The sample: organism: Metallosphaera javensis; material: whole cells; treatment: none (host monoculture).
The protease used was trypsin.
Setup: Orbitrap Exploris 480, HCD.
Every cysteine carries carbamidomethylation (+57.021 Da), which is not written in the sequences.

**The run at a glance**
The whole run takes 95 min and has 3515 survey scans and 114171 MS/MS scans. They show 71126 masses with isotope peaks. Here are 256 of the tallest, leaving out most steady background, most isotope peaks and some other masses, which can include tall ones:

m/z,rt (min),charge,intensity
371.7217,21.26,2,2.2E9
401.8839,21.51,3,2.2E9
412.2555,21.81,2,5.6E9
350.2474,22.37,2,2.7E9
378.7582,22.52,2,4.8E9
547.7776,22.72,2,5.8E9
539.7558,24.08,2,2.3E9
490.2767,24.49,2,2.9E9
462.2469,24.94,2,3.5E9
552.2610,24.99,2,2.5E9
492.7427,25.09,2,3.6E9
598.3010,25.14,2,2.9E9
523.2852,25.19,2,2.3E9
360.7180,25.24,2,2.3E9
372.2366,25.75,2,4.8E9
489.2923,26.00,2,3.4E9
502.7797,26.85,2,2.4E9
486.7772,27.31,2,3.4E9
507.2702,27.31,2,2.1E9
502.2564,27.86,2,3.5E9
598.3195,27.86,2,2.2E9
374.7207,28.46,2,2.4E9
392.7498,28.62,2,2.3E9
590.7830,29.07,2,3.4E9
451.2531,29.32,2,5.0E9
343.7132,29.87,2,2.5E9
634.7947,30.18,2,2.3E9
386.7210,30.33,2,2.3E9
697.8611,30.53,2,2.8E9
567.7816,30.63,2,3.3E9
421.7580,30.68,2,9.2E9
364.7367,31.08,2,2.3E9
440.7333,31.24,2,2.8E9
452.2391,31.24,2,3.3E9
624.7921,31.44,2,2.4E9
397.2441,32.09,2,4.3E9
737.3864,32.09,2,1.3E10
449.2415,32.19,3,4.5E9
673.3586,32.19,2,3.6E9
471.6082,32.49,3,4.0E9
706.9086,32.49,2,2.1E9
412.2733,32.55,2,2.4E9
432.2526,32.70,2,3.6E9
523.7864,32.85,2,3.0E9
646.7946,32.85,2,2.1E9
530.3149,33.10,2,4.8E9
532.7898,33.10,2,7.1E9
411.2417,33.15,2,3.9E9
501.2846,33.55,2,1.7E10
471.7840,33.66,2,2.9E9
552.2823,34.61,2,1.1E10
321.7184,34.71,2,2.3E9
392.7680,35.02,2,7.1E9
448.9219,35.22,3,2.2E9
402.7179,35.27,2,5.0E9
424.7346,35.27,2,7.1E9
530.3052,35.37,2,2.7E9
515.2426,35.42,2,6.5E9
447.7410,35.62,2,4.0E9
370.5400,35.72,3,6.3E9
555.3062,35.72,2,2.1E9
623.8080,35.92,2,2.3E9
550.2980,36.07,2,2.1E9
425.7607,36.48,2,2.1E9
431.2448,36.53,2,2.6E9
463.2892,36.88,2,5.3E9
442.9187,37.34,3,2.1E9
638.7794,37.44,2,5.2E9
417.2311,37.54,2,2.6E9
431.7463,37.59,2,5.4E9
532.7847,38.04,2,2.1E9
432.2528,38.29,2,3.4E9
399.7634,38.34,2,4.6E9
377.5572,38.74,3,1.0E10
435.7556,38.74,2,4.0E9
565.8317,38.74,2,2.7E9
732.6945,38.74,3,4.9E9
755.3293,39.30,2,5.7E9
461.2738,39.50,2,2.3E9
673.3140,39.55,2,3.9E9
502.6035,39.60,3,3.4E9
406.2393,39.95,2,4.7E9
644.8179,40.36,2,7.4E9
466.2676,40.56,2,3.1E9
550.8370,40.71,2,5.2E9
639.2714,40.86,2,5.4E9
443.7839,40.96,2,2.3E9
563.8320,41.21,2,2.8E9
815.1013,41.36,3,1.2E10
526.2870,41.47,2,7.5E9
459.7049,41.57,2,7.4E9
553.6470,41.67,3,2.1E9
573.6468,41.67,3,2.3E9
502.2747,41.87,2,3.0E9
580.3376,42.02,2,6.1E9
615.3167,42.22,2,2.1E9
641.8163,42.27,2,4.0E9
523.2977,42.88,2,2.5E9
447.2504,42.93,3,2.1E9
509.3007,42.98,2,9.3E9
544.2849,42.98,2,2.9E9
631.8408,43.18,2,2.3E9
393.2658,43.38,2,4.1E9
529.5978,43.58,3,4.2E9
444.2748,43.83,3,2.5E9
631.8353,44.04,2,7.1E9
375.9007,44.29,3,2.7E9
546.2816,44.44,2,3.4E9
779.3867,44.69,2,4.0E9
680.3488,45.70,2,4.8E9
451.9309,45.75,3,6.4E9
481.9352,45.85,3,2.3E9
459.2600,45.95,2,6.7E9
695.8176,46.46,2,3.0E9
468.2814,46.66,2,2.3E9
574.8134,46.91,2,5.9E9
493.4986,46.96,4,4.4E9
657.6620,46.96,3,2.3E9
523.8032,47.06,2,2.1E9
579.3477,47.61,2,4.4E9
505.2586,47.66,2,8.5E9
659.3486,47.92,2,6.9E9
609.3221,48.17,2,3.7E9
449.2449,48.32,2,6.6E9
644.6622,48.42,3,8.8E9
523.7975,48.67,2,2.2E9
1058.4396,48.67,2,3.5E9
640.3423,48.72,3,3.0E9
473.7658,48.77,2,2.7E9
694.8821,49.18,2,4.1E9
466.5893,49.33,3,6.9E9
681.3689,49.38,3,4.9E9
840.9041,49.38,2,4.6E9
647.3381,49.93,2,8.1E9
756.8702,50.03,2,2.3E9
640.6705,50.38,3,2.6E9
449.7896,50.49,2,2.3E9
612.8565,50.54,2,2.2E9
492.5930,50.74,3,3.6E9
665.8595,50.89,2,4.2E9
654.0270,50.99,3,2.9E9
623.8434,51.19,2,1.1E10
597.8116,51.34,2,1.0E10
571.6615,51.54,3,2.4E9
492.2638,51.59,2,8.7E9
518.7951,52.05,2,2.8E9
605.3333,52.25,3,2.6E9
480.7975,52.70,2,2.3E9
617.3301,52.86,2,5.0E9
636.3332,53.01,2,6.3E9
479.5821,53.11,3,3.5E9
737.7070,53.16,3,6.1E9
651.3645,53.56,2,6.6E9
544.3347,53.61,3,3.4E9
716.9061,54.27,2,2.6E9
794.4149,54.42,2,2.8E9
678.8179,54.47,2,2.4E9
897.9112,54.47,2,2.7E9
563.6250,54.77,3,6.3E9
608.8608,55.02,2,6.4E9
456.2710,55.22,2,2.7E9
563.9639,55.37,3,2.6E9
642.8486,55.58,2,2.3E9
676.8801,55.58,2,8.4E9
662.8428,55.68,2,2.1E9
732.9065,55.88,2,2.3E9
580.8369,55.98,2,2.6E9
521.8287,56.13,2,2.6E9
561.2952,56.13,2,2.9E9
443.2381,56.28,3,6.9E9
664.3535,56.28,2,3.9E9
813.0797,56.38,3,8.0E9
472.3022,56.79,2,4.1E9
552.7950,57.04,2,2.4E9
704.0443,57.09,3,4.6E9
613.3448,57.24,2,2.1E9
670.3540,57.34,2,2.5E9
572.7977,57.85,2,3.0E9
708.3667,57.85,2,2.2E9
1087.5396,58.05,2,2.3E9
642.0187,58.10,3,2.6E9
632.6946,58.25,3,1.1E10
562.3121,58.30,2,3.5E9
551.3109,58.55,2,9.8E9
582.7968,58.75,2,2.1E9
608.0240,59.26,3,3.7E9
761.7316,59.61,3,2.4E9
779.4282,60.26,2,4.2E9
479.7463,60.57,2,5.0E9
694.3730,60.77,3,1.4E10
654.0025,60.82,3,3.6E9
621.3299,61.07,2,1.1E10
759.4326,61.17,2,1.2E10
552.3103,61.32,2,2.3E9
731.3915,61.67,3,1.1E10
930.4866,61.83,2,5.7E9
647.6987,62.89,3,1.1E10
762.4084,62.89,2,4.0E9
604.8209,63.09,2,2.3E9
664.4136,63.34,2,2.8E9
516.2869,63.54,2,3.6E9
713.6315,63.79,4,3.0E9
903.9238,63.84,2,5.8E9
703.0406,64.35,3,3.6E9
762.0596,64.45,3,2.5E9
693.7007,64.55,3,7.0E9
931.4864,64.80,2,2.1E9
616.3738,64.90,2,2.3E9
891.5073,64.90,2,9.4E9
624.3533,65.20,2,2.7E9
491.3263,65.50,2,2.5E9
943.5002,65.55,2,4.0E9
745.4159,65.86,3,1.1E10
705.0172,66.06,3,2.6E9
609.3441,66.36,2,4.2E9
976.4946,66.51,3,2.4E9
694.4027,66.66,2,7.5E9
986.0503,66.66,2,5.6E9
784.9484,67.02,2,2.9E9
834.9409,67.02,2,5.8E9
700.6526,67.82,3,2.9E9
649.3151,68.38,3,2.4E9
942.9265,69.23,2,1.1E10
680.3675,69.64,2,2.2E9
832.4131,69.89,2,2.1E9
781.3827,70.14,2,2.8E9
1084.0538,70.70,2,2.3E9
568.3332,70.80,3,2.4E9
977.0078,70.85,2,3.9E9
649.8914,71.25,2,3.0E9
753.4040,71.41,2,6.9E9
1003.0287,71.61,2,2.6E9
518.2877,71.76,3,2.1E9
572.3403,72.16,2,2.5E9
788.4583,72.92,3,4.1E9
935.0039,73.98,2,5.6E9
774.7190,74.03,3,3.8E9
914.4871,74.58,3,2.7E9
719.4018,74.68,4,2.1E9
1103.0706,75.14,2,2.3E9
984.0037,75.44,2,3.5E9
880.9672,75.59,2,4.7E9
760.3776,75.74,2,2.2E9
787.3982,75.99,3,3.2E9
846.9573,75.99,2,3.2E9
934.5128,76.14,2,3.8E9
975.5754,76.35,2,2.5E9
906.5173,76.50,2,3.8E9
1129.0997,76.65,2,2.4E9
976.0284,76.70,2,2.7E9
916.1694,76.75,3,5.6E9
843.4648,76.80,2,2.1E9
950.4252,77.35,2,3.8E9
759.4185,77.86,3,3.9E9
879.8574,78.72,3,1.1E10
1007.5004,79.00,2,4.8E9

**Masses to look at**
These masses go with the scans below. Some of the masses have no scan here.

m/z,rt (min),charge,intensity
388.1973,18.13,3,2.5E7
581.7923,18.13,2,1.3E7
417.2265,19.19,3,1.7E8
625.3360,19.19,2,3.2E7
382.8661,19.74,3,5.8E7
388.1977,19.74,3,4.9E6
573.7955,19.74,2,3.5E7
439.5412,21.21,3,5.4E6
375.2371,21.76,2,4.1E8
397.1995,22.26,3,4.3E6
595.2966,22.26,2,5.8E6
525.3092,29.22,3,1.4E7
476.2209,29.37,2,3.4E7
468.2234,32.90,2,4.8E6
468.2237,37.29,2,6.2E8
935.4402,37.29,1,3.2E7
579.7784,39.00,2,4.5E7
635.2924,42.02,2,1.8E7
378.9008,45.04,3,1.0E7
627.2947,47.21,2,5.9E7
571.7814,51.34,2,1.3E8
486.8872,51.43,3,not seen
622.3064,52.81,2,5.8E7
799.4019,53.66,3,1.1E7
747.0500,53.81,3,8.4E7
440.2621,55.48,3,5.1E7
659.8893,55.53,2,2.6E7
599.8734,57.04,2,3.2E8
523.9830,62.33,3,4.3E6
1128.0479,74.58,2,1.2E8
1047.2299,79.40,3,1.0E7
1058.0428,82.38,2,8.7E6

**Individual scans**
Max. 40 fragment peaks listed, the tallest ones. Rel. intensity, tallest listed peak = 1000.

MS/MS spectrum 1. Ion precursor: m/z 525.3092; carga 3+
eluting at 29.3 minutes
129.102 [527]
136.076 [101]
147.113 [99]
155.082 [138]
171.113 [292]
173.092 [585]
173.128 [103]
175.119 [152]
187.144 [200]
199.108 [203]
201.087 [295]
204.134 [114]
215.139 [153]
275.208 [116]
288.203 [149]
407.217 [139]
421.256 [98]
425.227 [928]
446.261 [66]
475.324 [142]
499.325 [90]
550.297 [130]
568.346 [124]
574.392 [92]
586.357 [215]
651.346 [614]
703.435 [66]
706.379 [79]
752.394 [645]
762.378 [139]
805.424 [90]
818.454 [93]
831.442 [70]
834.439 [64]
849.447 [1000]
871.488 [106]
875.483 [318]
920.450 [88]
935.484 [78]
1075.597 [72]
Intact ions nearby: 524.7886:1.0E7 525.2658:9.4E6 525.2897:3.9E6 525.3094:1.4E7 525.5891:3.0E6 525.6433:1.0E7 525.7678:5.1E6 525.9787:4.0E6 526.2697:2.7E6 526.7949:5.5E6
Likeliest peptide: KTIGVSIGDEVTVKK
Confidence: near certain, 99%
Other candidates: none
What each peak is: 147.11 (y1+), 275.21 (y2+), 475.32 (y4+), 574.39 (y5+), 703.44 (y6+), 818.45 (y7+), 875.48 (y8+), 1075.60 (y10+), 499.33 (b5+), 586.36 (b6+), 871.49 (b9+), 129.10 (y1-H2O+), 568.35 (b6-H2O+)
Probable co-eluting peptide: ITQM[Oxidation]ILEGK, 2+, precursor 524.79. Ions: 204.13 (y2+), 215.14 (b2+), 446.26 (y4+), 706.38 (y6+), 834.44 (y7+), 935.48 (y8+)

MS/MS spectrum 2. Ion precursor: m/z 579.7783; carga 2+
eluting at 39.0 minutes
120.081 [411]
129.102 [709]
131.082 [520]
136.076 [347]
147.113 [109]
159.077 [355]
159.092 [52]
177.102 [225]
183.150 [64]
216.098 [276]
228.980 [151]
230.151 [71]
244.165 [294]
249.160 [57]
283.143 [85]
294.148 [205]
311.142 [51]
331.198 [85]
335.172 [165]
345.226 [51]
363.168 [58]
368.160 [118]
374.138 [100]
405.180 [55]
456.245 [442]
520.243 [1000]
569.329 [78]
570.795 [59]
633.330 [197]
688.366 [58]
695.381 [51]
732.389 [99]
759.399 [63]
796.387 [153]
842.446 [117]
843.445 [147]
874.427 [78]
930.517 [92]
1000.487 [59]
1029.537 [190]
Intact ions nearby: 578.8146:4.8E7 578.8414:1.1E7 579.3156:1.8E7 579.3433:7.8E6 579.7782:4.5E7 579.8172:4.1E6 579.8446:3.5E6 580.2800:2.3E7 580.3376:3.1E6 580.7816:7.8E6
Likeliest peptide: SAGFYIPEM[Oxidation]K
Confidence: near certain, 99%
Other candidates: none
What each peak is: 147.11 (y1+), 294.15 (y2+), 520.24 (y4+), 633.33 (y5+), 796.39 (y6+), 1000.49 (y8+), 159.08 (b2+), 216.10 (b3+), 363.17 (b4+), 129.10 (y1-H2O+), 230.15 (y2-CH4SO+), 405.18 (y3-H2O+), 456.25 (y4-CH4SO+), 569.33 (y5-CH4SO+), 732.39 (y6-CH4SO+), 131.08 (a2+), 335.17 (a4+), 283.14 (internal FY-CO), 311.14 (internal FY), 368.16 (internal GFY), 374.14 (internal PEM[Oxidation]), 120.08 (imm. F), 136.08 (imm. Y)

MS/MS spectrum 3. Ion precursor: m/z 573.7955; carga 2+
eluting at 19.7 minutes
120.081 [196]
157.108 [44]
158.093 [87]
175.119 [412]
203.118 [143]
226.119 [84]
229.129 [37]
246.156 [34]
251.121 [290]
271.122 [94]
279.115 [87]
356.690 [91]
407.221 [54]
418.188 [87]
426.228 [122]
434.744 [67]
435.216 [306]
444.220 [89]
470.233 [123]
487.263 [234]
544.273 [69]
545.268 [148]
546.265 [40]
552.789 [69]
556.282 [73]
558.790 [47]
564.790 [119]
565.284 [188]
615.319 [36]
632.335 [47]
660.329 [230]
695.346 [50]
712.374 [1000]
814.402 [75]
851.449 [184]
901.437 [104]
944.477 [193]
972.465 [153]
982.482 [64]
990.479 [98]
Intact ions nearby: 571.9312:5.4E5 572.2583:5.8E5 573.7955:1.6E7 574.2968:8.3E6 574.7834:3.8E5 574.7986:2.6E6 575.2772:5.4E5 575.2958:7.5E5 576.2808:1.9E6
Likeliest peptide: FMRPQPGSAR
Confidence: near certain, 99%
Other candidates: none
What each peak is: 175.12 (y1+), 246.16 (y2+), 487.26 (y5+), 615.32 (y6+), 712.37 (y7+), 356.69 (y7++), 434.74 (y8++), 279.12 (b2+), 435.22 (b3+), 660.33 (b5+), 814.40 (b7+), 901.44 (b8+), 972.47 (b9+), 157.11 (y1-H2O+), 158.09 (y1-NH3+), 229.13 (y2-NH3+), 470.23 (y5-NH3+), 695.35 (y7-NH3+), 851.45 (y8-NH3+), 426.23 (y8-NH3++), 982.48 (y9-NH3+), 418.19 (b3-NH3+), 251.12 (a2+), 407.22 (a3+), 632.34 (a5+), 944.48 (a9+), 564.79 (p-H2O++), 565.28 (p-NH3++), 226.12 (internal PQ), 120.08 (imm. F)

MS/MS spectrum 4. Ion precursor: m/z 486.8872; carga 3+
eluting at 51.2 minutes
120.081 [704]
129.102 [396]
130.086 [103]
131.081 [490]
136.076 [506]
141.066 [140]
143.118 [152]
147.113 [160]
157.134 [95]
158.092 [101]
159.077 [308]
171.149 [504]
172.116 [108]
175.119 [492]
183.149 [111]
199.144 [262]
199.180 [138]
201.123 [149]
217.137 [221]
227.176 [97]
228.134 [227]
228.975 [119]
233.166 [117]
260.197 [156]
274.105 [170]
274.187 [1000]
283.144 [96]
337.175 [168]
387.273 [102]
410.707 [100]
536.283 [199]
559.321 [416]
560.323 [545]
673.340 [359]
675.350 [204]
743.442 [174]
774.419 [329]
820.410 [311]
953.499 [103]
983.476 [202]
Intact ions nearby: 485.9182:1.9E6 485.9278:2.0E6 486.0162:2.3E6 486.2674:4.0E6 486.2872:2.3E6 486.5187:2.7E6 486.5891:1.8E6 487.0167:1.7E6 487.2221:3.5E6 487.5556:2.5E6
Likeliest peptide: ASADMYFHFDVR
Confidence: near certain, 99%
Other candidates: none
What each peak is: 175.12 (y1+), 274.19 (y2+), 536.28 (y4+), 673.34 (y5+), 337.18 (y5++), 820.41 (y6+), 410.71 (y6++), 983.48 (y7+), 159.08 (b2+), 158.09 (y1-NH3+), 141.07 (b2-H2O+), 131.08 (a2+), 274.11 (internal SAD), 120.08 (imm. F), 136.08 (imm. Y)

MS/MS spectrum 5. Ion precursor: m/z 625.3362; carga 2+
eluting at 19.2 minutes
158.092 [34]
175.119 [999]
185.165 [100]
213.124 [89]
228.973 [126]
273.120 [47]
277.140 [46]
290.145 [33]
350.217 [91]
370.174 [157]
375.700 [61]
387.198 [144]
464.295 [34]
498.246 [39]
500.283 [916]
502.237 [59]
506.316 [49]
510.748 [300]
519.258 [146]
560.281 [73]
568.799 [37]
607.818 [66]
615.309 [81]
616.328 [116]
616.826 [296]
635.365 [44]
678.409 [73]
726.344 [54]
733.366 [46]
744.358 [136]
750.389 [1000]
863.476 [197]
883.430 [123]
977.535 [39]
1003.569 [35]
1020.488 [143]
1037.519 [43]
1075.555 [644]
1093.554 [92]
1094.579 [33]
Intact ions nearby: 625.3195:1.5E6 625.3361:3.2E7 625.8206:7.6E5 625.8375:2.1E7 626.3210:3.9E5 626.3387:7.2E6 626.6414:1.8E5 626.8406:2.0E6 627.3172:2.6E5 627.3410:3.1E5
Likeliest peptide: LVHREDLPDR
Confidence: near certain, 99%
Other candidates: none
What each peak is: 175.12 (y1+), 290.15 (y2+), 387.20 (y3+), 500.28 (y4+), 615.31 (y5+), 744.36 (y6+), 1037.52 (y8+), 519.26 (y8++), 568.80 (y9++), 350.22 (b3+), 506.32 (b4+), 635.37 (b5+), 750.39 (b6+), 375.70 (b6++), 863.48 (b7+), 1075.56 (b9+), 158.09 (y1-NH3+), 273.12 (y2-NH3+), 370.17 (y3-NH3+), 726.34 (y6-H2O+), 883.43 (y7-NH3+), 1020.49 (y8-NH3+), 510.75 (y8-NH3++), 560.28 (y9-NH3++), 733.37 (b6-NH3+), 185.17 (a2+), 616.33 (p-H2O++), 616.83 (p-NH3++)

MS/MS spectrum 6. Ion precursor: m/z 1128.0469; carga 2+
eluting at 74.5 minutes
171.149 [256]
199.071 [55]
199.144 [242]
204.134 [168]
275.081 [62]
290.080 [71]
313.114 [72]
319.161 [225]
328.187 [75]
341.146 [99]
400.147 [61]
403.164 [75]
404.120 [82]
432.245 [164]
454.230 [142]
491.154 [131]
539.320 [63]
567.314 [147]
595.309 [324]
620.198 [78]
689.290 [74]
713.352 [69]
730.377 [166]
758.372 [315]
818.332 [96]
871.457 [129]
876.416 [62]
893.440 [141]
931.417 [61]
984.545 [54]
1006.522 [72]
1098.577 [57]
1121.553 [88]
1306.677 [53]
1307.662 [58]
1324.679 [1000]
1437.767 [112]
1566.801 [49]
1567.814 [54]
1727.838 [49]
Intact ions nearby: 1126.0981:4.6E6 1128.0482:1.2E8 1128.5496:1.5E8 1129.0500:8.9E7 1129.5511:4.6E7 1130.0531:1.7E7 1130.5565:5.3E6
Likeliest peptide: VVESNCEIPENLLYYIDGK
Confidence: near certain, 99%
Other candidates: none
What each peak is: 204.13 (y2+), 319.16 (y3+), 432.25 (y4+), 595.31 (y5+), 758.37 (y6+), 871.46 (y7+), 984.55 (y8+), 1098.58 (y9+), 1324.68 (y11+), 1437.77 (y12+), 1566.80 (y13+), 199.14 (b2+), 328.19 (b3+), 689.29 (b6+), 818.33 (b7+), 931.42 (b8+), 1306.68 (y11-H2O+), 1307.66 (y11-NH3+), 171.15 (a2+), 275.08 (internal NC), 290.08 (internal CE), 341.15 (internal PEN), 403.16 (internal CEI), 404.12 (internal NCE), 454.23 (internal IPEN), 491.15 (internal ESNC), 567.31 (internal PENLL), 730.38 (internal PENLLY), 1567.81 (y13+ iso1)

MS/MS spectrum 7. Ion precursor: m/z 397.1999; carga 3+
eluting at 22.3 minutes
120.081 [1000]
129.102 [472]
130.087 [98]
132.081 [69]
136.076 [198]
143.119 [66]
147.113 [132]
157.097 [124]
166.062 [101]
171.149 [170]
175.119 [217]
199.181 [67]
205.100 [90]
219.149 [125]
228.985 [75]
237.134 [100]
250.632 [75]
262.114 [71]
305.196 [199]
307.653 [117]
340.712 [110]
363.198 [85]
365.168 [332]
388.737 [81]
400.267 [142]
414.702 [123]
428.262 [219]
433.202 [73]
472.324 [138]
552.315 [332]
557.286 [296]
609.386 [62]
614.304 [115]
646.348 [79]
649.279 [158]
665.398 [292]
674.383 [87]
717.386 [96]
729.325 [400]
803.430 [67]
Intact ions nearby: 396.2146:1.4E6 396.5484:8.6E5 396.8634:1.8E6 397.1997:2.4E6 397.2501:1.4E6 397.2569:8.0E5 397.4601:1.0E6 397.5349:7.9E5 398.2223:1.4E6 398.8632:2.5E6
Likeliest peptide: GGFVVDGGHSTR selected as M+1
Confidence: very likely, 90%
Other candidates: none
What each peak is: 175.12 (y1+), 363.20 (y3+), 250.63 (y4++), 557.29 (y5+), 614.30 (y6+), 307.65 (y6++), 729.33 (y7+), 365.17 (y7++), 414.70 (y8++), 262.11 (b3+), 120.08 (imm. F)

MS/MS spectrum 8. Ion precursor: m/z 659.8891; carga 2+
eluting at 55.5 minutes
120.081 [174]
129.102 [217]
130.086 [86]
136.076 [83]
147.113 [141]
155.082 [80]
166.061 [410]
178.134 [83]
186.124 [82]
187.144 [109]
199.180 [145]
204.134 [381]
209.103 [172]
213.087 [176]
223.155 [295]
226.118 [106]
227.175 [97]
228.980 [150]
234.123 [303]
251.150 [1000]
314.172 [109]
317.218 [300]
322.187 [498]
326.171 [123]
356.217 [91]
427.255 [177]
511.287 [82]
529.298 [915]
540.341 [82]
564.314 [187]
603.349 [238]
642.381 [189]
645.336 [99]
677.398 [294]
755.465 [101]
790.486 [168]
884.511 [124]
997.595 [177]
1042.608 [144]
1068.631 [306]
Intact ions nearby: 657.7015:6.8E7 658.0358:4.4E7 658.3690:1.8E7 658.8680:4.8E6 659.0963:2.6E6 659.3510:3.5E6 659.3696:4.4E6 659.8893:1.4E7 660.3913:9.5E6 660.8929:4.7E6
Likeliest peptide: LHALELLPDIGK
Confidence: near certain, 99%
Other candidates: none
What each peak is: 147.11 (y1+), 204.13 (y2+), 317.22 (y3+), 529.30 (y5+), 642.38 (y6+), 755.47 (y7+), 884.51 (y8+), 997.60 (y9+), 1068.63 (y10+), 603.35 (y11++), 251.15 (b2+), 322.19 (b3+), 564.31 (b5+), 677.40 (b6+), 790.49 (b7+), 129.10 (y1-H2O+), 130.09 (y1-NH3+), 186.12 (y2-H2O+), 511.29 (y5-H2O+), 223.16 (a2+), 199.18 (internal LL-CO), 209.10 (internal HA), 213.09 (internal PD), 227.18 (internal LL), 314.17 (internal ALE), 326.17 (internal LPD), 356.22 (internal LEL), 427.26 (internal ALEL)

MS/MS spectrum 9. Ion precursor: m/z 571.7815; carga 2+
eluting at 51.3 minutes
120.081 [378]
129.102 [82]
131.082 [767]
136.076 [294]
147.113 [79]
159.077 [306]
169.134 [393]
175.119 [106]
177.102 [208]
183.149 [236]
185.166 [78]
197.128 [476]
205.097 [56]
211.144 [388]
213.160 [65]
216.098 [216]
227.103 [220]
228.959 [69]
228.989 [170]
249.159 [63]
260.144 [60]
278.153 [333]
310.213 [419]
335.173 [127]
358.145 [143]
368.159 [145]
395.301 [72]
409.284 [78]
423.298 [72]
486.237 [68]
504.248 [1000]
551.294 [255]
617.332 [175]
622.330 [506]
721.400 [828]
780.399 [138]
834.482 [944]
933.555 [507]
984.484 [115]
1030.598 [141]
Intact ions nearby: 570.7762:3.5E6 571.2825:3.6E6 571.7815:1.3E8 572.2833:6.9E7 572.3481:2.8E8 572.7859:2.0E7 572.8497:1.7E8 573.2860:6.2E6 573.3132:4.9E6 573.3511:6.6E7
Relative to scan 2, the neutral mass is about 15.99 Da lighter. The peaks in common include that scan's b2+, b3+ and y1+. Moved by the same mass: scan 2's y2+ to 278.15, y4+ to 504.25, y5+ to 617.33, y6+ to 780.40, y8+ to 984.48.
Likeliest peptide: SAGFYIPEMK
Confidence: near certain, 99%
Other candidates: none
What each peak is: 147.11 (y1+), 278.15 (y2+), 504.25 (y4+), 617.33 (y5+), 780.40 (y6+), 984.48 (y8+), 159.08 (b2+), 216.10 (b3+), 129.10 (y1-H2O+), 260.14 (y2-H2O+), 486.24 (y4-H2O+), 131.08 (a2+), 358.15 (internal PEM), 368.16 (internal GFY), 120.08 (imm. F), 136.08 (imm. Y)

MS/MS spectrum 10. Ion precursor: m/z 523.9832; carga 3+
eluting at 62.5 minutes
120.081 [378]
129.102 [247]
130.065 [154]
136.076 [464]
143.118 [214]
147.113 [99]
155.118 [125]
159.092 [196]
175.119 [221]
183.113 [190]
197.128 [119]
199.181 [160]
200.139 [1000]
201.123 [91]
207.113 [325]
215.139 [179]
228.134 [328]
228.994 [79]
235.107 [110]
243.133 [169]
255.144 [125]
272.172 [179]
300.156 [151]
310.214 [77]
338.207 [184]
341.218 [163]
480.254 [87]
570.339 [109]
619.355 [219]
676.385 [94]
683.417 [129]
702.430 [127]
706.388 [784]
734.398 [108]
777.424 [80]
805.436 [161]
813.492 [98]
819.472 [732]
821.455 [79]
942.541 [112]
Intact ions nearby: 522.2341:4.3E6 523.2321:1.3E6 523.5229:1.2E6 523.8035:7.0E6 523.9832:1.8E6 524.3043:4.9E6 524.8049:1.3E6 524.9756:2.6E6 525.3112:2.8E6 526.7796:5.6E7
Likeliest peptide: KLVVIDEAPFLLGR
Confidence: toss-up, 45%
Other candidates: something else (toss-up, 55%)
What each peak is: 175.12 (y1+), 702.43 (y6+), 120.08 (imm. F)

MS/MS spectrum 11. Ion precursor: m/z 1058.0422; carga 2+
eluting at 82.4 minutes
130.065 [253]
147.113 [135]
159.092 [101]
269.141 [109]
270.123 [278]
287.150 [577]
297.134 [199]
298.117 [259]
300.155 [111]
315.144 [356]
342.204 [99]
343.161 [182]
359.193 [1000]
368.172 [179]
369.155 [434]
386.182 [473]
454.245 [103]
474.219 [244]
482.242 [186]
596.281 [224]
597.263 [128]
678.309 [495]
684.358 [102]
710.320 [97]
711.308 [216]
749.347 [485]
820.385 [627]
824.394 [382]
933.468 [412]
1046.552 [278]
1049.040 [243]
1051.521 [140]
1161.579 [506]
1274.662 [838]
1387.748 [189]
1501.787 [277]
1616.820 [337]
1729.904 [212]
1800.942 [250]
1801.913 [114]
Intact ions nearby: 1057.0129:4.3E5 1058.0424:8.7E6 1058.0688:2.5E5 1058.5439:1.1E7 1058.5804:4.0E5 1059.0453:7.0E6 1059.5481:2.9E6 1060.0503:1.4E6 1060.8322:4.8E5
Likeliest peptide: QWALDNILDIIAAGFDPDK
Confidence: near certain, 99%
Other candidates: none
What each peak is: 147.11 (y1+), 359.19 (y3+), 474.22 (y4+), 678.31 (y6+), 749.35 (y7+), 820.39 (y8+), 933.47 (y9+), 1046.55 (y10+), 1161.58 (y11+), 1274.66 (y12+), 1387.75 (y13+), 1501.79 (y14+), 1616.82 (y15+), 1729.90 (y16+), 1800.94 (y17+), 315.14 (b2+), 386.18 (b3+), 297.13 (b2-H2O+), 298.12 (b2-NH3+), 368.17 (b3-H2O+), 369.16 (b3-NH3+), 482.24 (b4-NH3+), 596.28 (b5-H2O+), 597.26 (b5-NH3+), 710.32 (b6-H2O+), 711.31 (b6-NH3+), 824.39 (b7-NH3+), 1051.52 (b9-H2O+), 287.15 (a2+), 1049.04 (p-H2O++), 300.16 (internal ALD), 342.20 (internal ILD), 343.16 (internal LDN), 159.09 (imm. W)

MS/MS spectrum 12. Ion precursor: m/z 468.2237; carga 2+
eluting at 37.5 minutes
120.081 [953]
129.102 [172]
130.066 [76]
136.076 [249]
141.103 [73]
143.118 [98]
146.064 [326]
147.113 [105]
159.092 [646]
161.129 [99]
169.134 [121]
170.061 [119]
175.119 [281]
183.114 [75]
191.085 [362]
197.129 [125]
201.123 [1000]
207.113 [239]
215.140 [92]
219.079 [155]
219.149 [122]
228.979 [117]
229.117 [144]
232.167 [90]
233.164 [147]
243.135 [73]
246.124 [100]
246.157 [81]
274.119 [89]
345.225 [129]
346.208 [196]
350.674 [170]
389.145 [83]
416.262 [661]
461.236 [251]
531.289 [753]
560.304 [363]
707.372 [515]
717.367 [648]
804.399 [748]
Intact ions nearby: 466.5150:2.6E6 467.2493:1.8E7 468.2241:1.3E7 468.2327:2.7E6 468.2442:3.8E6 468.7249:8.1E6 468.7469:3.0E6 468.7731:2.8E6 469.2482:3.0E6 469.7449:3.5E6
Likeliest peptide: MSWDAVAR
Confidence: near certain, 99%
Other candidates: none
What each peak is: 175.12 (y1+), 246.16 (y2+), 345.23 (y3+), 416.26 (y4+), 531.29 (y5+), 717.37 (y6+), 804.40 (y7+), 219.08 (b2+), 350.67 (y6-NH3++), 191.09 (a2+), 246.12 (internal SW-CO), 274.12 (internal SW), 389.15 (internal SWD), 159.09 (imm. W)

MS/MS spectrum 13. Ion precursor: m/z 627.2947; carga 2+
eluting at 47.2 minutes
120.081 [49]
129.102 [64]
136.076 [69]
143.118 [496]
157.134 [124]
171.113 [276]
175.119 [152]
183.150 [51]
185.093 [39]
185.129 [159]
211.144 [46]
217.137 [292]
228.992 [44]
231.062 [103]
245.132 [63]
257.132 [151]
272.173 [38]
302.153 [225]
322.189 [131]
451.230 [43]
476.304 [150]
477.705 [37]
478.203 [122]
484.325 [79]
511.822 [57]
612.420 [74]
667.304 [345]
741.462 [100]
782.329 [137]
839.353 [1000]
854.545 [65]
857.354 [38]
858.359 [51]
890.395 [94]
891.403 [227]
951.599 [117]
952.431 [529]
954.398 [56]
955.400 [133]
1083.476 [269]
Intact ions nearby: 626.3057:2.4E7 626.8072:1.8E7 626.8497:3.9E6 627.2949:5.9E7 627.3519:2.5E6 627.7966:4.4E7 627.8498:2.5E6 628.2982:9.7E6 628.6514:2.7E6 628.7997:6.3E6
Likeliest peptide: GIMLGDSEEFR
Confidence: near certain, 99%
Other candidates: none
What each peak is: 175.12 (y1+), 322.19 (y2+), 451.23 (y3+), 667.30 (y5+), 782.33 (y6+), 839.35 (y7+), 952.43 (y8+), 1083.48 (y9+), 171.11 (b2+), 302.15 (b3+), 143.12 (a2+), 217.14 (internal IM-CO), 245.13 (internal IM), 120.08 (imm. F)

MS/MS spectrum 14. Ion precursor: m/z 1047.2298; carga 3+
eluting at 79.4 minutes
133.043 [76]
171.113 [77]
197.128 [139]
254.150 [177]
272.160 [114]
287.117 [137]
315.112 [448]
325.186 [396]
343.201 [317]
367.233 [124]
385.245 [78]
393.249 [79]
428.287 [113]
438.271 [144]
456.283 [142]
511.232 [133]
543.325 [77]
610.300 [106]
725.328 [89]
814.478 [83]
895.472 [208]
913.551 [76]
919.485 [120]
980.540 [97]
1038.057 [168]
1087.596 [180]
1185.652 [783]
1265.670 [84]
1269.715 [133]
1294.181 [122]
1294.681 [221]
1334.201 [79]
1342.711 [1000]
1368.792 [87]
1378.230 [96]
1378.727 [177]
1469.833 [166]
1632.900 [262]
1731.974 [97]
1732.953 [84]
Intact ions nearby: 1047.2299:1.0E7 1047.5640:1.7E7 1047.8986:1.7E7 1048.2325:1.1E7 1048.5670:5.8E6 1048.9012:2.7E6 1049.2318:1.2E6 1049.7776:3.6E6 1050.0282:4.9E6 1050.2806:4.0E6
Likeliest peptide: LGLTAPGCPVVDDLVYTVQEVVK[Methyl]ETVPAR
Confidence: likely, 65%
Other candidates: LGLTAPGCPVVDDLVYTVQEVVKE[Methyl]TVPAR (long shot, 20%)
Localization is not certain.
What each peak is, assuming the first: 543.33 (y5+), 814.48 (y7+), 913.55 (y8+), 1269.72 (y11+), 1368.79 (y12+), 1469.83 (y13+), 1632.90 (y14+), 1731.97 (y15+), 980.54 (y17++), 1038.06 (y18++), 1087.60 (y19++), 1185.65 (y21++), 1265.67 (y22++), 1294.18 (y23++), 1342.71 (y24++), 1378.23 (y25++), 171.11 (b2+), 385.25 (b4+), 456.28 (b5+), 1334.20 (y24-NH3++), 367.23 (b4-H2O+), 438.27 (b5-H2O+), 428.29 (a5+), 197.13 (internal PV), 254.15 (internal K[Methyl]E-H2O), 272.16 (internal K[Methyl]E), 315.11 (internal PGC), 343.20 (internal GLTA), 511.23 (internal PGCPV), 610.30 (internal PGCPVV), 133.04 (imm. C(cam)), 1294.68 (y23++ iso1), 1378.73 (y25++ iso1)

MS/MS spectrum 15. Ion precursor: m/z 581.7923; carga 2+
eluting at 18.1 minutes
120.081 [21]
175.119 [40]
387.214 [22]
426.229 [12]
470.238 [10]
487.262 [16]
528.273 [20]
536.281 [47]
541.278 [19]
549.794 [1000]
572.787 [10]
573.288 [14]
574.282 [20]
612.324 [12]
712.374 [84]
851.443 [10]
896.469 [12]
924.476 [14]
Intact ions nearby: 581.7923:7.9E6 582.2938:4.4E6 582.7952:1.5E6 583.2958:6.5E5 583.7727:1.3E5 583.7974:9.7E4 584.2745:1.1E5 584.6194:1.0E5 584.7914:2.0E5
Against scan 3, the neutral mass is about 15.99 Da heavier. Shared peaks include scan 3's y1+, y5+ and y7+.
Likeliest peptide: FM[Oxidation]RPQPGSAR
Confidence: very likely, 90%
Other candidates: none
What each peak is: 175.12 (y1+), 487.26 (y5+), 712.37 (y7+), 470.24 (y5-NH3+), 851.44 (y8-NH3+), 426.23 (y8-NH3++), 387.21 (b3-CH4SO+), 612.32 (b5-CH4SO+), 549.79 (p-CH4SO++), 572.79 (p-H2O++), 573.29 (p-NH3++), 120.08 (imm. F)

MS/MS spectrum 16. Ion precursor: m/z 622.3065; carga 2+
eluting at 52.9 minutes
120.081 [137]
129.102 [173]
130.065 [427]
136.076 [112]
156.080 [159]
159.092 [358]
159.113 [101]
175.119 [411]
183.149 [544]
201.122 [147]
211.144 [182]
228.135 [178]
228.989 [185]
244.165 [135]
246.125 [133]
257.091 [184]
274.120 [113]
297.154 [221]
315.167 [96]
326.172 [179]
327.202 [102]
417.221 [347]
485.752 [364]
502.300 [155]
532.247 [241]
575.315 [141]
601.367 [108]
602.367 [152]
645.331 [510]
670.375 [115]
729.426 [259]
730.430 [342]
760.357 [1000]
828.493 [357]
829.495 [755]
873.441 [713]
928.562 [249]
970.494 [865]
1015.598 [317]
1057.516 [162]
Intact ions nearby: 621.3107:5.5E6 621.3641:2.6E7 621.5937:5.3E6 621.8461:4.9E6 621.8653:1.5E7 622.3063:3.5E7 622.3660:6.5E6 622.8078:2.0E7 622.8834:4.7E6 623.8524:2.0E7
Likeliest peptide: unidentified
Some peaks fit a peptide that may have been co-isolated: GGLSVVQVVVER, 2+, precursor 621.36. Ions: 175.12 (y1+), 228.14 (b3+), 315.17 (b4+), 502.30 (y4+), 601.37 (y5+), 729.43 (y6+), 828.49 (y7+)

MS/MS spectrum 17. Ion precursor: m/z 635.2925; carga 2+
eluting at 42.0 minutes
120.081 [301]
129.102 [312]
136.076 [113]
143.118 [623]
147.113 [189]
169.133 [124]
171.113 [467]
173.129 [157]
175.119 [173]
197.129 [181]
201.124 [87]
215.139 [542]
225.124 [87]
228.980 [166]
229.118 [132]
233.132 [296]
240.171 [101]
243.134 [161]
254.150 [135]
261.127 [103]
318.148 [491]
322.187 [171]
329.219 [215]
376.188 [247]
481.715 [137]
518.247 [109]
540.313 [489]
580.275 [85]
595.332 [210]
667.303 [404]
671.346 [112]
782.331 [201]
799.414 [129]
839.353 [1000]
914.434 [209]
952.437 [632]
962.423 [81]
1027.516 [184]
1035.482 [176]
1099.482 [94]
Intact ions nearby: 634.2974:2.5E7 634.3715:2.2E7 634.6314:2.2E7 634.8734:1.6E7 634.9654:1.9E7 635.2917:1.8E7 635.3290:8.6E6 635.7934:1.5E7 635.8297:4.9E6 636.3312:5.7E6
Against scan 13, this peptide measures about 16.00 Da heavier. The peaks in common include scan 13's b2+, y1+, y2+, y5+, y6+, y7+ and y8+. Moved by the same mass: scan 13's b3+ to 318.15, y9+ to 1099.48.
Likeliest peptide: GIM[Oxidation]LGDSEEFR
Confidence: near certain, 99%
Other candidates: none
What each peak is: 175.12 (y1+), 322.19 (y2+), 580.28 (y4+), 667.30 (y5+), 782.33 (y6+), 839.35 (y7+), 952.44 (y8+), 1099.48 (y9+), 171.11 (b2+), 318.15 (b3+), 254.15 (b3-CH4SO+), 143.12 (a2+), 233.13 (internal IM[Oxidation]-CO), 261.13 (internal IM[Oxidation]), 120.08 (imm. F)

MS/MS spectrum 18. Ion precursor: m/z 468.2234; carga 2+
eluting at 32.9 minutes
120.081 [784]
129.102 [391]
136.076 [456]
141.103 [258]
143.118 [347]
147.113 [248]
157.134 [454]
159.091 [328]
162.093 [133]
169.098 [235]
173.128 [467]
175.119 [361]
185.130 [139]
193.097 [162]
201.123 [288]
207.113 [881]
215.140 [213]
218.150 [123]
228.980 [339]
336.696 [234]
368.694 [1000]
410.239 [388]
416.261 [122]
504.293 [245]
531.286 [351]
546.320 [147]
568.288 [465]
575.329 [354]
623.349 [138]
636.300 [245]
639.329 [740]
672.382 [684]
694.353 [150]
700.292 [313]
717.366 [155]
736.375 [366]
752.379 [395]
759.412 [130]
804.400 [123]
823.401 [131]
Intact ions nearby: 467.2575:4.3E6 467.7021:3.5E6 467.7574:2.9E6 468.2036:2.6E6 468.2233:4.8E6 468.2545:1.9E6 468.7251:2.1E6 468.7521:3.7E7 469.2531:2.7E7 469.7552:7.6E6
Same precursor as scan 12, but 5 min earlier. Recurring here: that scan's y1+, y4+, y5+, y6+ and y7+.
Likeliest peptide: MSWDAVAR
Confidence: very likely, 90%
Other candidates: none
What each peak is: 175.12 (y1+), 416.26 (y4+), 531.29 (y5+), 717.37 (y6+), 804.40 (y7+), 159.09 (imm. W)

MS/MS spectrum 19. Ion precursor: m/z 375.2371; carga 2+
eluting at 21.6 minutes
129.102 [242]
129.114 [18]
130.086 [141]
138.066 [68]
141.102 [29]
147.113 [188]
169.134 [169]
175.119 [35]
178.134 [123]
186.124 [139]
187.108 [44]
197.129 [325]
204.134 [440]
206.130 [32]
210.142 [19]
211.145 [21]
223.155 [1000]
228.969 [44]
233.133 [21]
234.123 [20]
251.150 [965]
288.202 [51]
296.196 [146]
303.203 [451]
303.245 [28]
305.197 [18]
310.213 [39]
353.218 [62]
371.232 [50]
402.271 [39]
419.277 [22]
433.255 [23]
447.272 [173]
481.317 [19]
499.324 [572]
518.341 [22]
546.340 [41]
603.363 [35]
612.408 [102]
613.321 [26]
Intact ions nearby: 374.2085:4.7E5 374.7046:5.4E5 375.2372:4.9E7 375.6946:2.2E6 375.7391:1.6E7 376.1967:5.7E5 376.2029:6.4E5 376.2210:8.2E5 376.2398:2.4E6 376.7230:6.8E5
Likeliest peptide: IPVHVGK
Confidence: toss-up, 40%
Other candidates: IPVVHGK (long shot, 35%); something else (long shot, 25%)
These differ by one swap of neighbours.
What each peak is, assuming the first: 147.11 (y1+), 204.13 (y2+), 303.20 (y3+), 211.15 (b2+), 310.21 (b3+), 447.27 (b4+), 546.34 (b5+), 603.36 (b6+), 129.10 (y1-H2O+), 130.09 (y1-NH3+), 186.12 (y2-H2O+), 187.11 (y2-NH3+), 419.28 (a4+), 433.26 (internal PVHV)

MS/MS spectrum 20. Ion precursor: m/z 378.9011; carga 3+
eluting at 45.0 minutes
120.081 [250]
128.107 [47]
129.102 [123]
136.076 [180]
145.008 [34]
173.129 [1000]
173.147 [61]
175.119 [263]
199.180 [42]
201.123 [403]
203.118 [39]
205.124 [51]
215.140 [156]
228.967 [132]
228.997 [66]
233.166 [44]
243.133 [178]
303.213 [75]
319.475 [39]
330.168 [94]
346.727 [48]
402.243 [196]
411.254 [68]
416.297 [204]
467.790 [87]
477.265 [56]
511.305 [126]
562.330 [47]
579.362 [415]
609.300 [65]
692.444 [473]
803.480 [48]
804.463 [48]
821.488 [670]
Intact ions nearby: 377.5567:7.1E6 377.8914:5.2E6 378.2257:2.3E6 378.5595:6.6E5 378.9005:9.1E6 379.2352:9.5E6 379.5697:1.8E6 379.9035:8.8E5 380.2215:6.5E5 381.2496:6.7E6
Likeliest peptide: ISLELYLKR
Confidence: near certain, 99%
Other candidates: none
What each peak is: 175.12 (y1+), 303.21 (y2+), 416.30 (y3+), 579.36 (y4+), 692.44 (y5+), 346.73 (y5++), 821.49 (y6+), 467.79 (y7++), 511.31 (y8++), 201.12 (b2+), 562.33 (y4-NH3+), 803.48 (y6-H2O+), 804.46 (y6-NH3+), 402.24 (y6-H2O++), 173.13 (a2+), 215.14 (internal LE-CO), 243.13 (internal LE), 330.17 (internal SLE), 136.08 (imm. Y)

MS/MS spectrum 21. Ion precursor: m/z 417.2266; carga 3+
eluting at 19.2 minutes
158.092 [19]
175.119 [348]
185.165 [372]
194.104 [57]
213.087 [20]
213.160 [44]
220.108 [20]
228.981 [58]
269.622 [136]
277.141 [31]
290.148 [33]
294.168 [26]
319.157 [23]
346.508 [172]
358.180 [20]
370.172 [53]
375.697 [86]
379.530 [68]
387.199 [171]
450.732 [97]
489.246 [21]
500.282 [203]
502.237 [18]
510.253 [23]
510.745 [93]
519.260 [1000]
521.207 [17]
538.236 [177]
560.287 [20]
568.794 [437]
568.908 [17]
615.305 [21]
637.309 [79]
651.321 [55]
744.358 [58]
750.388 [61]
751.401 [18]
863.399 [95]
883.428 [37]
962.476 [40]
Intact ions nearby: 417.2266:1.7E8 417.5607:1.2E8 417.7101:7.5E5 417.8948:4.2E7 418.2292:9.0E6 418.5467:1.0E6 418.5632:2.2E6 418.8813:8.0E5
The same neutral mass as scan 5, in a different charge state and at about the same time. Recurring here: that scan's y1+, y2+, y3+, y4+, y5+, y6+, y8++ and y9++.
Likeliest peptide: LVHREDLPDR
Confidence: near certain, 99%
Other candidates: none
What each peak is: 175.12 (y1+), 290.15 (y2+), 387.20 (y3+), 194.10 (y3++), 500.28 (y4+), 615.31 (y5+), 744.36 (y6+), 450.73 (y7++), 519.26 (y8++), 346.51 (y8+++), 568.79 (y9++), 379.53 (y9+++), 213.16 (b2+), 750.39 (b6+), 375.70 (b6++), 158.09 (y1-NH3+), 370.17 (y3-NH3+), 883.43 (y7-NH3+), 510.25 (y8-H2O++), 510.75 (y8-NH3++), 185.17 (a2+), 213.09 (internal PD), 294.17 (internal HR), 538.24 (internal HRED)

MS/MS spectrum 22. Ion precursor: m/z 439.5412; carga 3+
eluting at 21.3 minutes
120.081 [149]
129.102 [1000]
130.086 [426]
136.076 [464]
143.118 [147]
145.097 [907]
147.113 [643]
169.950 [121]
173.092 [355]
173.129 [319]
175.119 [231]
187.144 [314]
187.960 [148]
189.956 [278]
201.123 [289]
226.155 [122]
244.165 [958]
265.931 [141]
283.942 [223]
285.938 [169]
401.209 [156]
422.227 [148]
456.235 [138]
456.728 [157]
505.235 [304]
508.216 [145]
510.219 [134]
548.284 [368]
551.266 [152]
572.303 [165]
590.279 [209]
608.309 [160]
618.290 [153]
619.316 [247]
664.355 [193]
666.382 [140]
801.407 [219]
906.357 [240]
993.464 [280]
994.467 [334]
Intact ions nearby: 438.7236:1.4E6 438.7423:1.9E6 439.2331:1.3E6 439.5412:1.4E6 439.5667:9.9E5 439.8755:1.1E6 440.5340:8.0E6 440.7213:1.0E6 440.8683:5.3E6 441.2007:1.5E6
Likeliest peptide: PSLLCTHSGGCK
Confidence: likely, 70%
Other candidates: something else (long shot, 30%)
What each peak is: 147.11 (y1+), 508.22 (y5+), 906.36 (y8+), 510.22 (y9++), 129.10 (y1-H2O+), 130.09 (y1-NH3+)

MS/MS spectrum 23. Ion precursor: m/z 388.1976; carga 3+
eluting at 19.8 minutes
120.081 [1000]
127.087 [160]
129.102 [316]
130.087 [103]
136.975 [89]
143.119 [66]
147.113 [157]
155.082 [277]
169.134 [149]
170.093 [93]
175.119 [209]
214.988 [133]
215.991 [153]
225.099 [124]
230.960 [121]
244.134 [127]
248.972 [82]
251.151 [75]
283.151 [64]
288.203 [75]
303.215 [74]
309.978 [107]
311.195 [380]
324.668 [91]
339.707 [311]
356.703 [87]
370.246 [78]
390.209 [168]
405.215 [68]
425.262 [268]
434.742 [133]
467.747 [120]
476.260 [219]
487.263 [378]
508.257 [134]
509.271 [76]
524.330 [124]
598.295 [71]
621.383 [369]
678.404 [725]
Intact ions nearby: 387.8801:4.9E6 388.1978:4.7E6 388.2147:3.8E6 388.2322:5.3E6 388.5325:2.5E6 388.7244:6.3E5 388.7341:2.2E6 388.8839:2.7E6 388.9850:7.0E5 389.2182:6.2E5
Relative to scan 3, the neutral mass is about 15.99 Da heavier. The peaks in common include scan 3's y1+, y5+ and y8++.
Likeliest peptide: FM[Oxidation]RPQPGSAR
Confidence: near certain, 99%
Other candidates: none
What each peak is: 175.12 (y1+), 390.21 (y4+), 487.26 (y5+), 244.13 (y5++), 434.74 (y8++), 508.26 (y9++), 598.30 (y6-NH3+), 476.26 (y9-CH4SO++), 120.08 (imm. F)

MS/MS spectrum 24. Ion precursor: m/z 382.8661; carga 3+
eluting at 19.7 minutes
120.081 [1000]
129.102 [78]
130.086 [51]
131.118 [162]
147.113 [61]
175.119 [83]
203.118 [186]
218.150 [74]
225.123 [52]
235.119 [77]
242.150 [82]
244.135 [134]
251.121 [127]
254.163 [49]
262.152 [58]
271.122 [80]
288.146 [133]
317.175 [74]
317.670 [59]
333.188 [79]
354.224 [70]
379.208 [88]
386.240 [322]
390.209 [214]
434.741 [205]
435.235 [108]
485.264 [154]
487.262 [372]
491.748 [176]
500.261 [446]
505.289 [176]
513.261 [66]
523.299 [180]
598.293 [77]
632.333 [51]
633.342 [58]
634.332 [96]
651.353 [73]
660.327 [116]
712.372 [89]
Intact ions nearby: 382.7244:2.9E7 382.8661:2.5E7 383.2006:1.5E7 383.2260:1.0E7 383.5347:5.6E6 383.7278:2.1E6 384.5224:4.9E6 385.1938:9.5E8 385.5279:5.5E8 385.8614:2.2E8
The same neutral mass as scan 3, at another charge and at about the same time. The peaks in common include that scan's b5+, y1+, y5+, y7+ and y8++.
Likeliest peptide: FMRPQPGSAR
Confidence: near certain, 99%
Other candidates: none
What each peak is: 175.12 (y1+), 333.19 (y3+), 390.21 (y4+), 487.26 (y5+), 244.14 (y5++), 712.37 (y7+), 434.74 (y8++), 500.26 (y9++), 660.33 (b5+), 598.29 (y6-NH3+), 491.75 (y9-NH3++), 251.12 (a2+), 632.33 (a5+), 254.16 (internal RP), 288.15 (internal MR), 513.26 (internal MRPQ), 120.08 (imm. F)

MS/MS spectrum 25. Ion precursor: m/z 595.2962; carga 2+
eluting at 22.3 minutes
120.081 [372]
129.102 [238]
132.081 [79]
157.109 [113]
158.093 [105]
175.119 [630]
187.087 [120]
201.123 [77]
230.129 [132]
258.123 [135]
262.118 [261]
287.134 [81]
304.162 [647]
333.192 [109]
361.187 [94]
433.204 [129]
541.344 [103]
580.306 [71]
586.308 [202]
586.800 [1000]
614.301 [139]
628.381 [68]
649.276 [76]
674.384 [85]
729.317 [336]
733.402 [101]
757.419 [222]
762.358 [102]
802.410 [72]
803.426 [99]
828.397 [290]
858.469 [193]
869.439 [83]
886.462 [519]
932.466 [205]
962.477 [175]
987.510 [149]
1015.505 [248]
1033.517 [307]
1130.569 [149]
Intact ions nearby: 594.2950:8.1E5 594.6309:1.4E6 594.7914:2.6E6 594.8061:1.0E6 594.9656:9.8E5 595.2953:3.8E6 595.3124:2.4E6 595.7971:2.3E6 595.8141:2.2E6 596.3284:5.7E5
Likeliest peptide: GGFVVDGGHSTR selected as M+1
Confidence: likely, 75%
Other candidates: something else (long shot, 25%)
What each peak is: 175.12 (y1+), 614.30 (y6+), 828.40 (y8+), 262.12 (b3+), 361.19 (b4+), 157.11 (y1-H2O+), 158.09 (y1-NH3+), 333.19 (a4+), 120.08 (imm. F)

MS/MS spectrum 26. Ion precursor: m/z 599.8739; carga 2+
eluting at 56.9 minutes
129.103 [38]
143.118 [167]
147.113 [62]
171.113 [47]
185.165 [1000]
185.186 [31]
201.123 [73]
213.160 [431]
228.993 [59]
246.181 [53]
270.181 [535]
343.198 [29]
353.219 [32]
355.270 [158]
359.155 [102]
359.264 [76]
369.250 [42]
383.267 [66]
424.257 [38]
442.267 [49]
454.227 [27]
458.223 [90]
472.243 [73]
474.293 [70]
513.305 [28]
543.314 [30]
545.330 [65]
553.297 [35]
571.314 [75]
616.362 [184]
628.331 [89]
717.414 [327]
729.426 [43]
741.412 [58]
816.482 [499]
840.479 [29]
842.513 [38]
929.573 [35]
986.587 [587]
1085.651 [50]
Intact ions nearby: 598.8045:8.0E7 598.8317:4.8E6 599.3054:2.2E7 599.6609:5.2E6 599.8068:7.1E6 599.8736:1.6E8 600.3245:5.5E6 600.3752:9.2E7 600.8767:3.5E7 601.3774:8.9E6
Likeliest peptide: LVGIVTAADIVK
Confidence: near certain, 99%
Other candidates: none
What each peak is: 147.11 (y1+), 246.18 (y2+), 359.26 (y3+), 474.29 (y4+), 545.33 (y5+), 616.36 (y6+), 717.41 (y7+), 816.48 (y8+), 929.57 (y9+), 986.59 (y10+), 1085.65 (y11+), 213.16 (b2+), 270.18 (b3+), 383.27 (b4+), 840.48 (b9+), 129.10 (y1-H2O+), 185.17 (a2+), 355.27 (a4+), 143.12 (internal GI-CO), 171.11 (internal GI), 201.12 (internal VT), 343.20 (internal VTAA), 359.16 (internal TAAD), 369.25 (internal VGIV)

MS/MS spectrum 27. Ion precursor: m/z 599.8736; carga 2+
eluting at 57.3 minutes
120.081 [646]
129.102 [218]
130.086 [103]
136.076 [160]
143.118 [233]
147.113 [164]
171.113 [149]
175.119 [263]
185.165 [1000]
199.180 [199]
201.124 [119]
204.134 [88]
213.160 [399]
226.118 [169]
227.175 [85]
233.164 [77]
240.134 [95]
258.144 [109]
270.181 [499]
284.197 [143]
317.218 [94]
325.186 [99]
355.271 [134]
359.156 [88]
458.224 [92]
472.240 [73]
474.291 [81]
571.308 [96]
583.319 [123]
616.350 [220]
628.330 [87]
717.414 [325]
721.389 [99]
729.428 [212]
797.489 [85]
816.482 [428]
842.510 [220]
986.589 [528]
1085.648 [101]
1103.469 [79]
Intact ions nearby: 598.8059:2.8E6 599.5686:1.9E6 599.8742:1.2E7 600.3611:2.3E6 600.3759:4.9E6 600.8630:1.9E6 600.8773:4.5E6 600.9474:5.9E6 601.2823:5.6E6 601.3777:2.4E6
Same precursor as scan 26 and at about the same time. The peaks in common include scan 26's b2+, b3+, y1+, y4+, y7+, y8+, y10+ and y11+.
Likeliest peptide: LVGIVTAADIVK
Confidence: near certain, 99%
Other candidates: none
What each peak is: 147.11 (y1+), 474.29 (y4+), 717.41 (y7+), 816.48 (y8+), 986.59 (y10+), 1085.65 (y11+), 213.16 (b2+), 270.18 (b3+), 129.10 (y1-H2O+), 130.09 (y1-NH3+), 185.17 (a2+), 143.12 (internal GI-CO), 171.11 (internal GI), 201.12 (internal VT), 359.16 (internal TAAD)

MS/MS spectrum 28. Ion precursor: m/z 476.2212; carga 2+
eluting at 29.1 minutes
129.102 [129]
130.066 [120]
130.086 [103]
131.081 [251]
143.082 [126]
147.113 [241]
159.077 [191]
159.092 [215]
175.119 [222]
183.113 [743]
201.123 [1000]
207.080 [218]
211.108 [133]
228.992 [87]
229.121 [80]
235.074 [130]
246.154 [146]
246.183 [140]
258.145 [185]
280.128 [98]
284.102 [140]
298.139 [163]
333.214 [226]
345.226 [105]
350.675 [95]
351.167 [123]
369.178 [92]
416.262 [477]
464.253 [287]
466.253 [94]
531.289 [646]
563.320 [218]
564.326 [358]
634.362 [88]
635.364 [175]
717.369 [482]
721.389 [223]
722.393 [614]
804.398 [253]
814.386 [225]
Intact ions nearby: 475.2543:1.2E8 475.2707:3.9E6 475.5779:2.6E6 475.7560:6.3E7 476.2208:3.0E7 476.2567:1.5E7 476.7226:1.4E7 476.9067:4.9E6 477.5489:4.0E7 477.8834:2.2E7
Relative to scan 12, this peptide measures about 16.00 Da heavier. The peaks in common include scan 12's y1+, y2+, y3+, y4+, y5+, y6+ and y7+. Shifted by that mass: that scan's b2+ to 235.07.
Likeliest peptide: M[Oxidation]SWDAVAR
Confidence: near certain, 99%
Other candidates: none
What each peak is: 175.12 (y1+), 246.15 (y2+), 345.23 (y3+), 416.26 (y4+), 531.29 (y5+), 717.37 (y6+), 804.40 (y7+), 235.07 (b2+), 350.68 (y6-NH3++), 207.08 (a2+), 159.09 (imm. W)

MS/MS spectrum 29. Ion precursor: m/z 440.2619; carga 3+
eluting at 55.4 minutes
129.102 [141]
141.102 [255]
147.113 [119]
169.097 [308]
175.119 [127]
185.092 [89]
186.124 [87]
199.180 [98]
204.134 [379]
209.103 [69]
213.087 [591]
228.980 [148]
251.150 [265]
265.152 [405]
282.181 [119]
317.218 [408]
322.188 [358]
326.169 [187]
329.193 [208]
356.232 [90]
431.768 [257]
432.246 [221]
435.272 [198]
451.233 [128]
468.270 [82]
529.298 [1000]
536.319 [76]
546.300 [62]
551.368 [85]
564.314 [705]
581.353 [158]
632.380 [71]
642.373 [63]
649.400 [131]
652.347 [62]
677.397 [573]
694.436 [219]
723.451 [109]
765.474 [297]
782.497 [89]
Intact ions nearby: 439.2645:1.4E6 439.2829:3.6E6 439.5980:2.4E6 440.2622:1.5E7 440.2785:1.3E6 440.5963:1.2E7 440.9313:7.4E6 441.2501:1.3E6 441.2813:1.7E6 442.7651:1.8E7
The same neutral mass as scan 8, at another charge and at about the same time. Shared peaks include that scan's b2+, b3+, b5+, b6+, y1+, y2+, y3+ and y5+.
Likeliest peptide: LHALELLPDIGK
Confidence: near certain, 99%
Other candidates: none
What each peak is: 147.11 (y1+), 204.13 (y2+), 317.22 (y3+), 432.25 (y4+), 529.30 (y5+), 265.15 (y5++), 251.15 (b2+), 322.19 (b3+), 435.27 (b4+), 564.31 (b5+), 677.40 (b6+), 129.10 (y1-H2O+), 186.12 (y2-H2O+), 546.30 (b5-H2O+), 536.32 (a5+), 649.40 (a6+), 185.09 (internal PD-CO), 209.10 (internal HA), 213.09 (internal PD), 326.17 (internal LPD), 451.23 (internal HALE)

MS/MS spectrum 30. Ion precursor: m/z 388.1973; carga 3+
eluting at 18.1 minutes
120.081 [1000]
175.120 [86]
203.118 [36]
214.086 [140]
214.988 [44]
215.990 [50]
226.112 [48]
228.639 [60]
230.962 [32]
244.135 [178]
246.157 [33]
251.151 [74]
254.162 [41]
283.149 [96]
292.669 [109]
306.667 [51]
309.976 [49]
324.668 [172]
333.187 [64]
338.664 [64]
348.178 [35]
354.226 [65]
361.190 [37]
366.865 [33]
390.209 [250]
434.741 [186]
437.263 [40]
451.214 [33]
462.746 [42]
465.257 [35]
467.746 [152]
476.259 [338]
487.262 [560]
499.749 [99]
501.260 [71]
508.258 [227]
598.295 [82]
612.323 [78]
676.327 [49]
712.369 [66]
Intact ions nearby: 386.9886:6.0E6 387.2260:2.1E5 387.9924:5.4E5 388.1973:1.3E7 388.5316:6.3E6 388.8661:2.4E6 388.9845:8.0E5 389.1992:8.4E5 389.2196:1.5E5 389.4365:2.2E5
The same neutral mass as scan 15, at another charge and at about the same time. The peaks in common include that scan's y1+, y5+ and y7+.
Likeliest peptide: FM[Oxidation]RPQPGSAR
Confidence: near certain, 99%
Other candidates: none
What each peak is: 175.12 (y1+), 246.16 (y2+), 333.19 (y3+), 390.21 (y4+), 487.26 (y5+), 244.14 (y5++), 712.37 (y7+), 434.74 (y8++), 508.26 (y9++), 451.21 (b3+), 226.11 (b3++), 676.33 (b5+), 338.66 (b5++), 598.30 (y6-NH3+), 348.18 (y7-NH3++), 476.26 (y9-CH4SO++), 499.75 (y9-NH3++), 612.32 (b5-CH4SO+), 366.87 (p-CH4SO+++), 254.16 (internal RP), 120.08 (imm. F)

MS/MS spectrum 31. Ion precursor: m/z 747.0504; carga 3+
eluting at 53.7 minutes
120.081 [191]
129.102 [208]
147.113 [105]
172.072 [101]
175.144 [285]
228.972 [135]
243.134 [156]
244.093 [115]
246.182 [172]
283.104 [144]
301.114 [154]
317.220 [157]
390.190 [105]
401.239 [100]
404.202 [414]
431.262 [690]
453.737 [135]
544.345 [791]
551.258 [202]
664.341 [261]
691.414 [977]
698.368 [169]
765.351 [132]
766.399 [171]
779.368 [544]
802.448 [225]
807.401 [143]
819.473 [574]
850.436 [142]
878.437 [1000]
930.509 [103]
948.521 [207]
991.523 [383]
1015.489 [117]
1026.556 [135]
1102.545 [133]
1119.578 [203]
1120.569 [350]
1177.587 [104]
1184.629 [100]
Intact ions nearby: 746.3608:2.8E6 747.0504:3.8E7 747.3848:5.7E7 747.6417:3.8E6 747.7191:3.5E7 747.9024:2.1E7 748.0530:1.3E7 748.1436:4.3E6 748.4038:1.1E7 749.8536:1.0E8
Likeliest peptide: none found

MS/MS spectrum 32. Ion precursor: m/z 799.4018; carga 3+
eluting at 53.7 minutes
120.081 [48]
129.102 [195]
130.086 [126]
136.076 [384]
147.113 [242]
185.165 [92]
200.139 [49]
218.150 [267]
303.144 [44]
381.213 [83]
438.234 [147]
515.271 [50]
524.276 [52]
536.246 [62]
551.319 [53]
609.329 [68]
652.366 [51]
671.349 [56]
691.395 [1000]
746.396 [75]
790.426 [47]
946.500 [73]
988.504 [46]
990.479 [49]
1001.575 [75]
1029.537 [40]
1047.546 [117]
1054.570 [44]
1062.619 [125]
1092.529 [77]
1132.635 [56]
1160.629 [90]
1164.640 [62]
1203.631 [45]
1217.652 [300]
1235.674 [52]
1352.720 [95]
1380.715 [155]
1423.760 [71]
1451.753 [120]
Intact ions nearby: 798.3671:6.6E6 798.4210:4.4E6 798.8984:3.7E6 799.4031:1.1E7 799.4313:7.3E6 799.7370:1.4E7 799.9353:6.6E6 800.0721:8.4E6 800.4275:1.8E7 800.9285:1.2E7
Likeliest peptide: VLGFSSDEATSVSKGENLADTIR
Confidence: toss-up, 60%
Other candidates: something else (toss-up, 40%)
What each peak is: 988.50 (y9+), 1203.63 (y11+), 990.48 (y19++), 1092.53 (y21++), 185.17 (a2+), 120.08 (imm. F)

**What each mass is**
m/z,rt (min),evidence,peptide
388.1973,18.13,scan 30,FM[Oxidation]RPQPGSAR
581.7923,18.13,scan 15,FM[Oxidation]RPQPGSAR
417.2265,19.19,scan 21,LVHREDLPDR
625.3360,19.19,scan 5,LVHREDLPDR
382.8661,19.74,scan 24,FMRPQPGSAR
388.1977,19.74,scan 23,FM[Oxidation]RPQPGSAR
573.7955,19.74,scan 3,FMRPQPGSAR
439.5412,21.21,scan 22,PSLLCTHSGGCK (uncertain)
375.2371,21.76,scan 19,IPVHVGK (only a guess)
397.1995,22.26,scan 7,GGFVVDGGHSTR selected as M+1
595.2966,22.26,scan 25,GGFVVDGGHSTR selected as M+1 (uncertain)
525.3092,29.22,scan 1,KTIGVSIGDEVTVKK
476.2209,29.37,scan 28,M[Oxidation]SWDAVAR
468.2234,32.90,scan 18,MSWDAVAR
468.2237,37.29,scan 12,MSWDAVAR
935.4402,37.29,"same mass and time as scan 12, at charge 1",MSWDAVAR
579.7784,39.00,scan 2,SAGFYIPEM[Oxidation]K
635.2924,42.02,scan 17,GIM[Oxidation]LGDSEEFR
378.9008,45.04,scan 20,ISLELYLKR
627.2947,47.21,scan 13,GIMLGDSEEFR
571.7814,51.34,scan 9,SAGFYIPEMK
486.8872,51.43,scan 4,ASADMYFHFDVR
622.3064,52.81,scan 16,unlabelled
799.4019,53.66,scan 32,VLGFSSDEATSVSKGENLADTIR (uncertain)
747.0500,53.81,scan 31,unlabelled
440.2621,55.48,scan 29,LHALELLPDIGK
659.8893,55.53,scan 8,LHALELLPDIGK
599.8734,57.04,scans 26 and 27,LVGIVTAADIVK
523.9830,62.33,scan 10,KLVVIDEAPFLLGR (only a guess)
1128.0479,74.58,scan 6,VVESNCEIPENLLYYIDGK
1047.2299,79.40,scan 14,LGLTAPGCPVVDDLVYTVQEVVK[Methyl]ETVPAR (site uncertain)
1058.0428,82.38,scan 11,QWALDNILDIIAAGFDPDK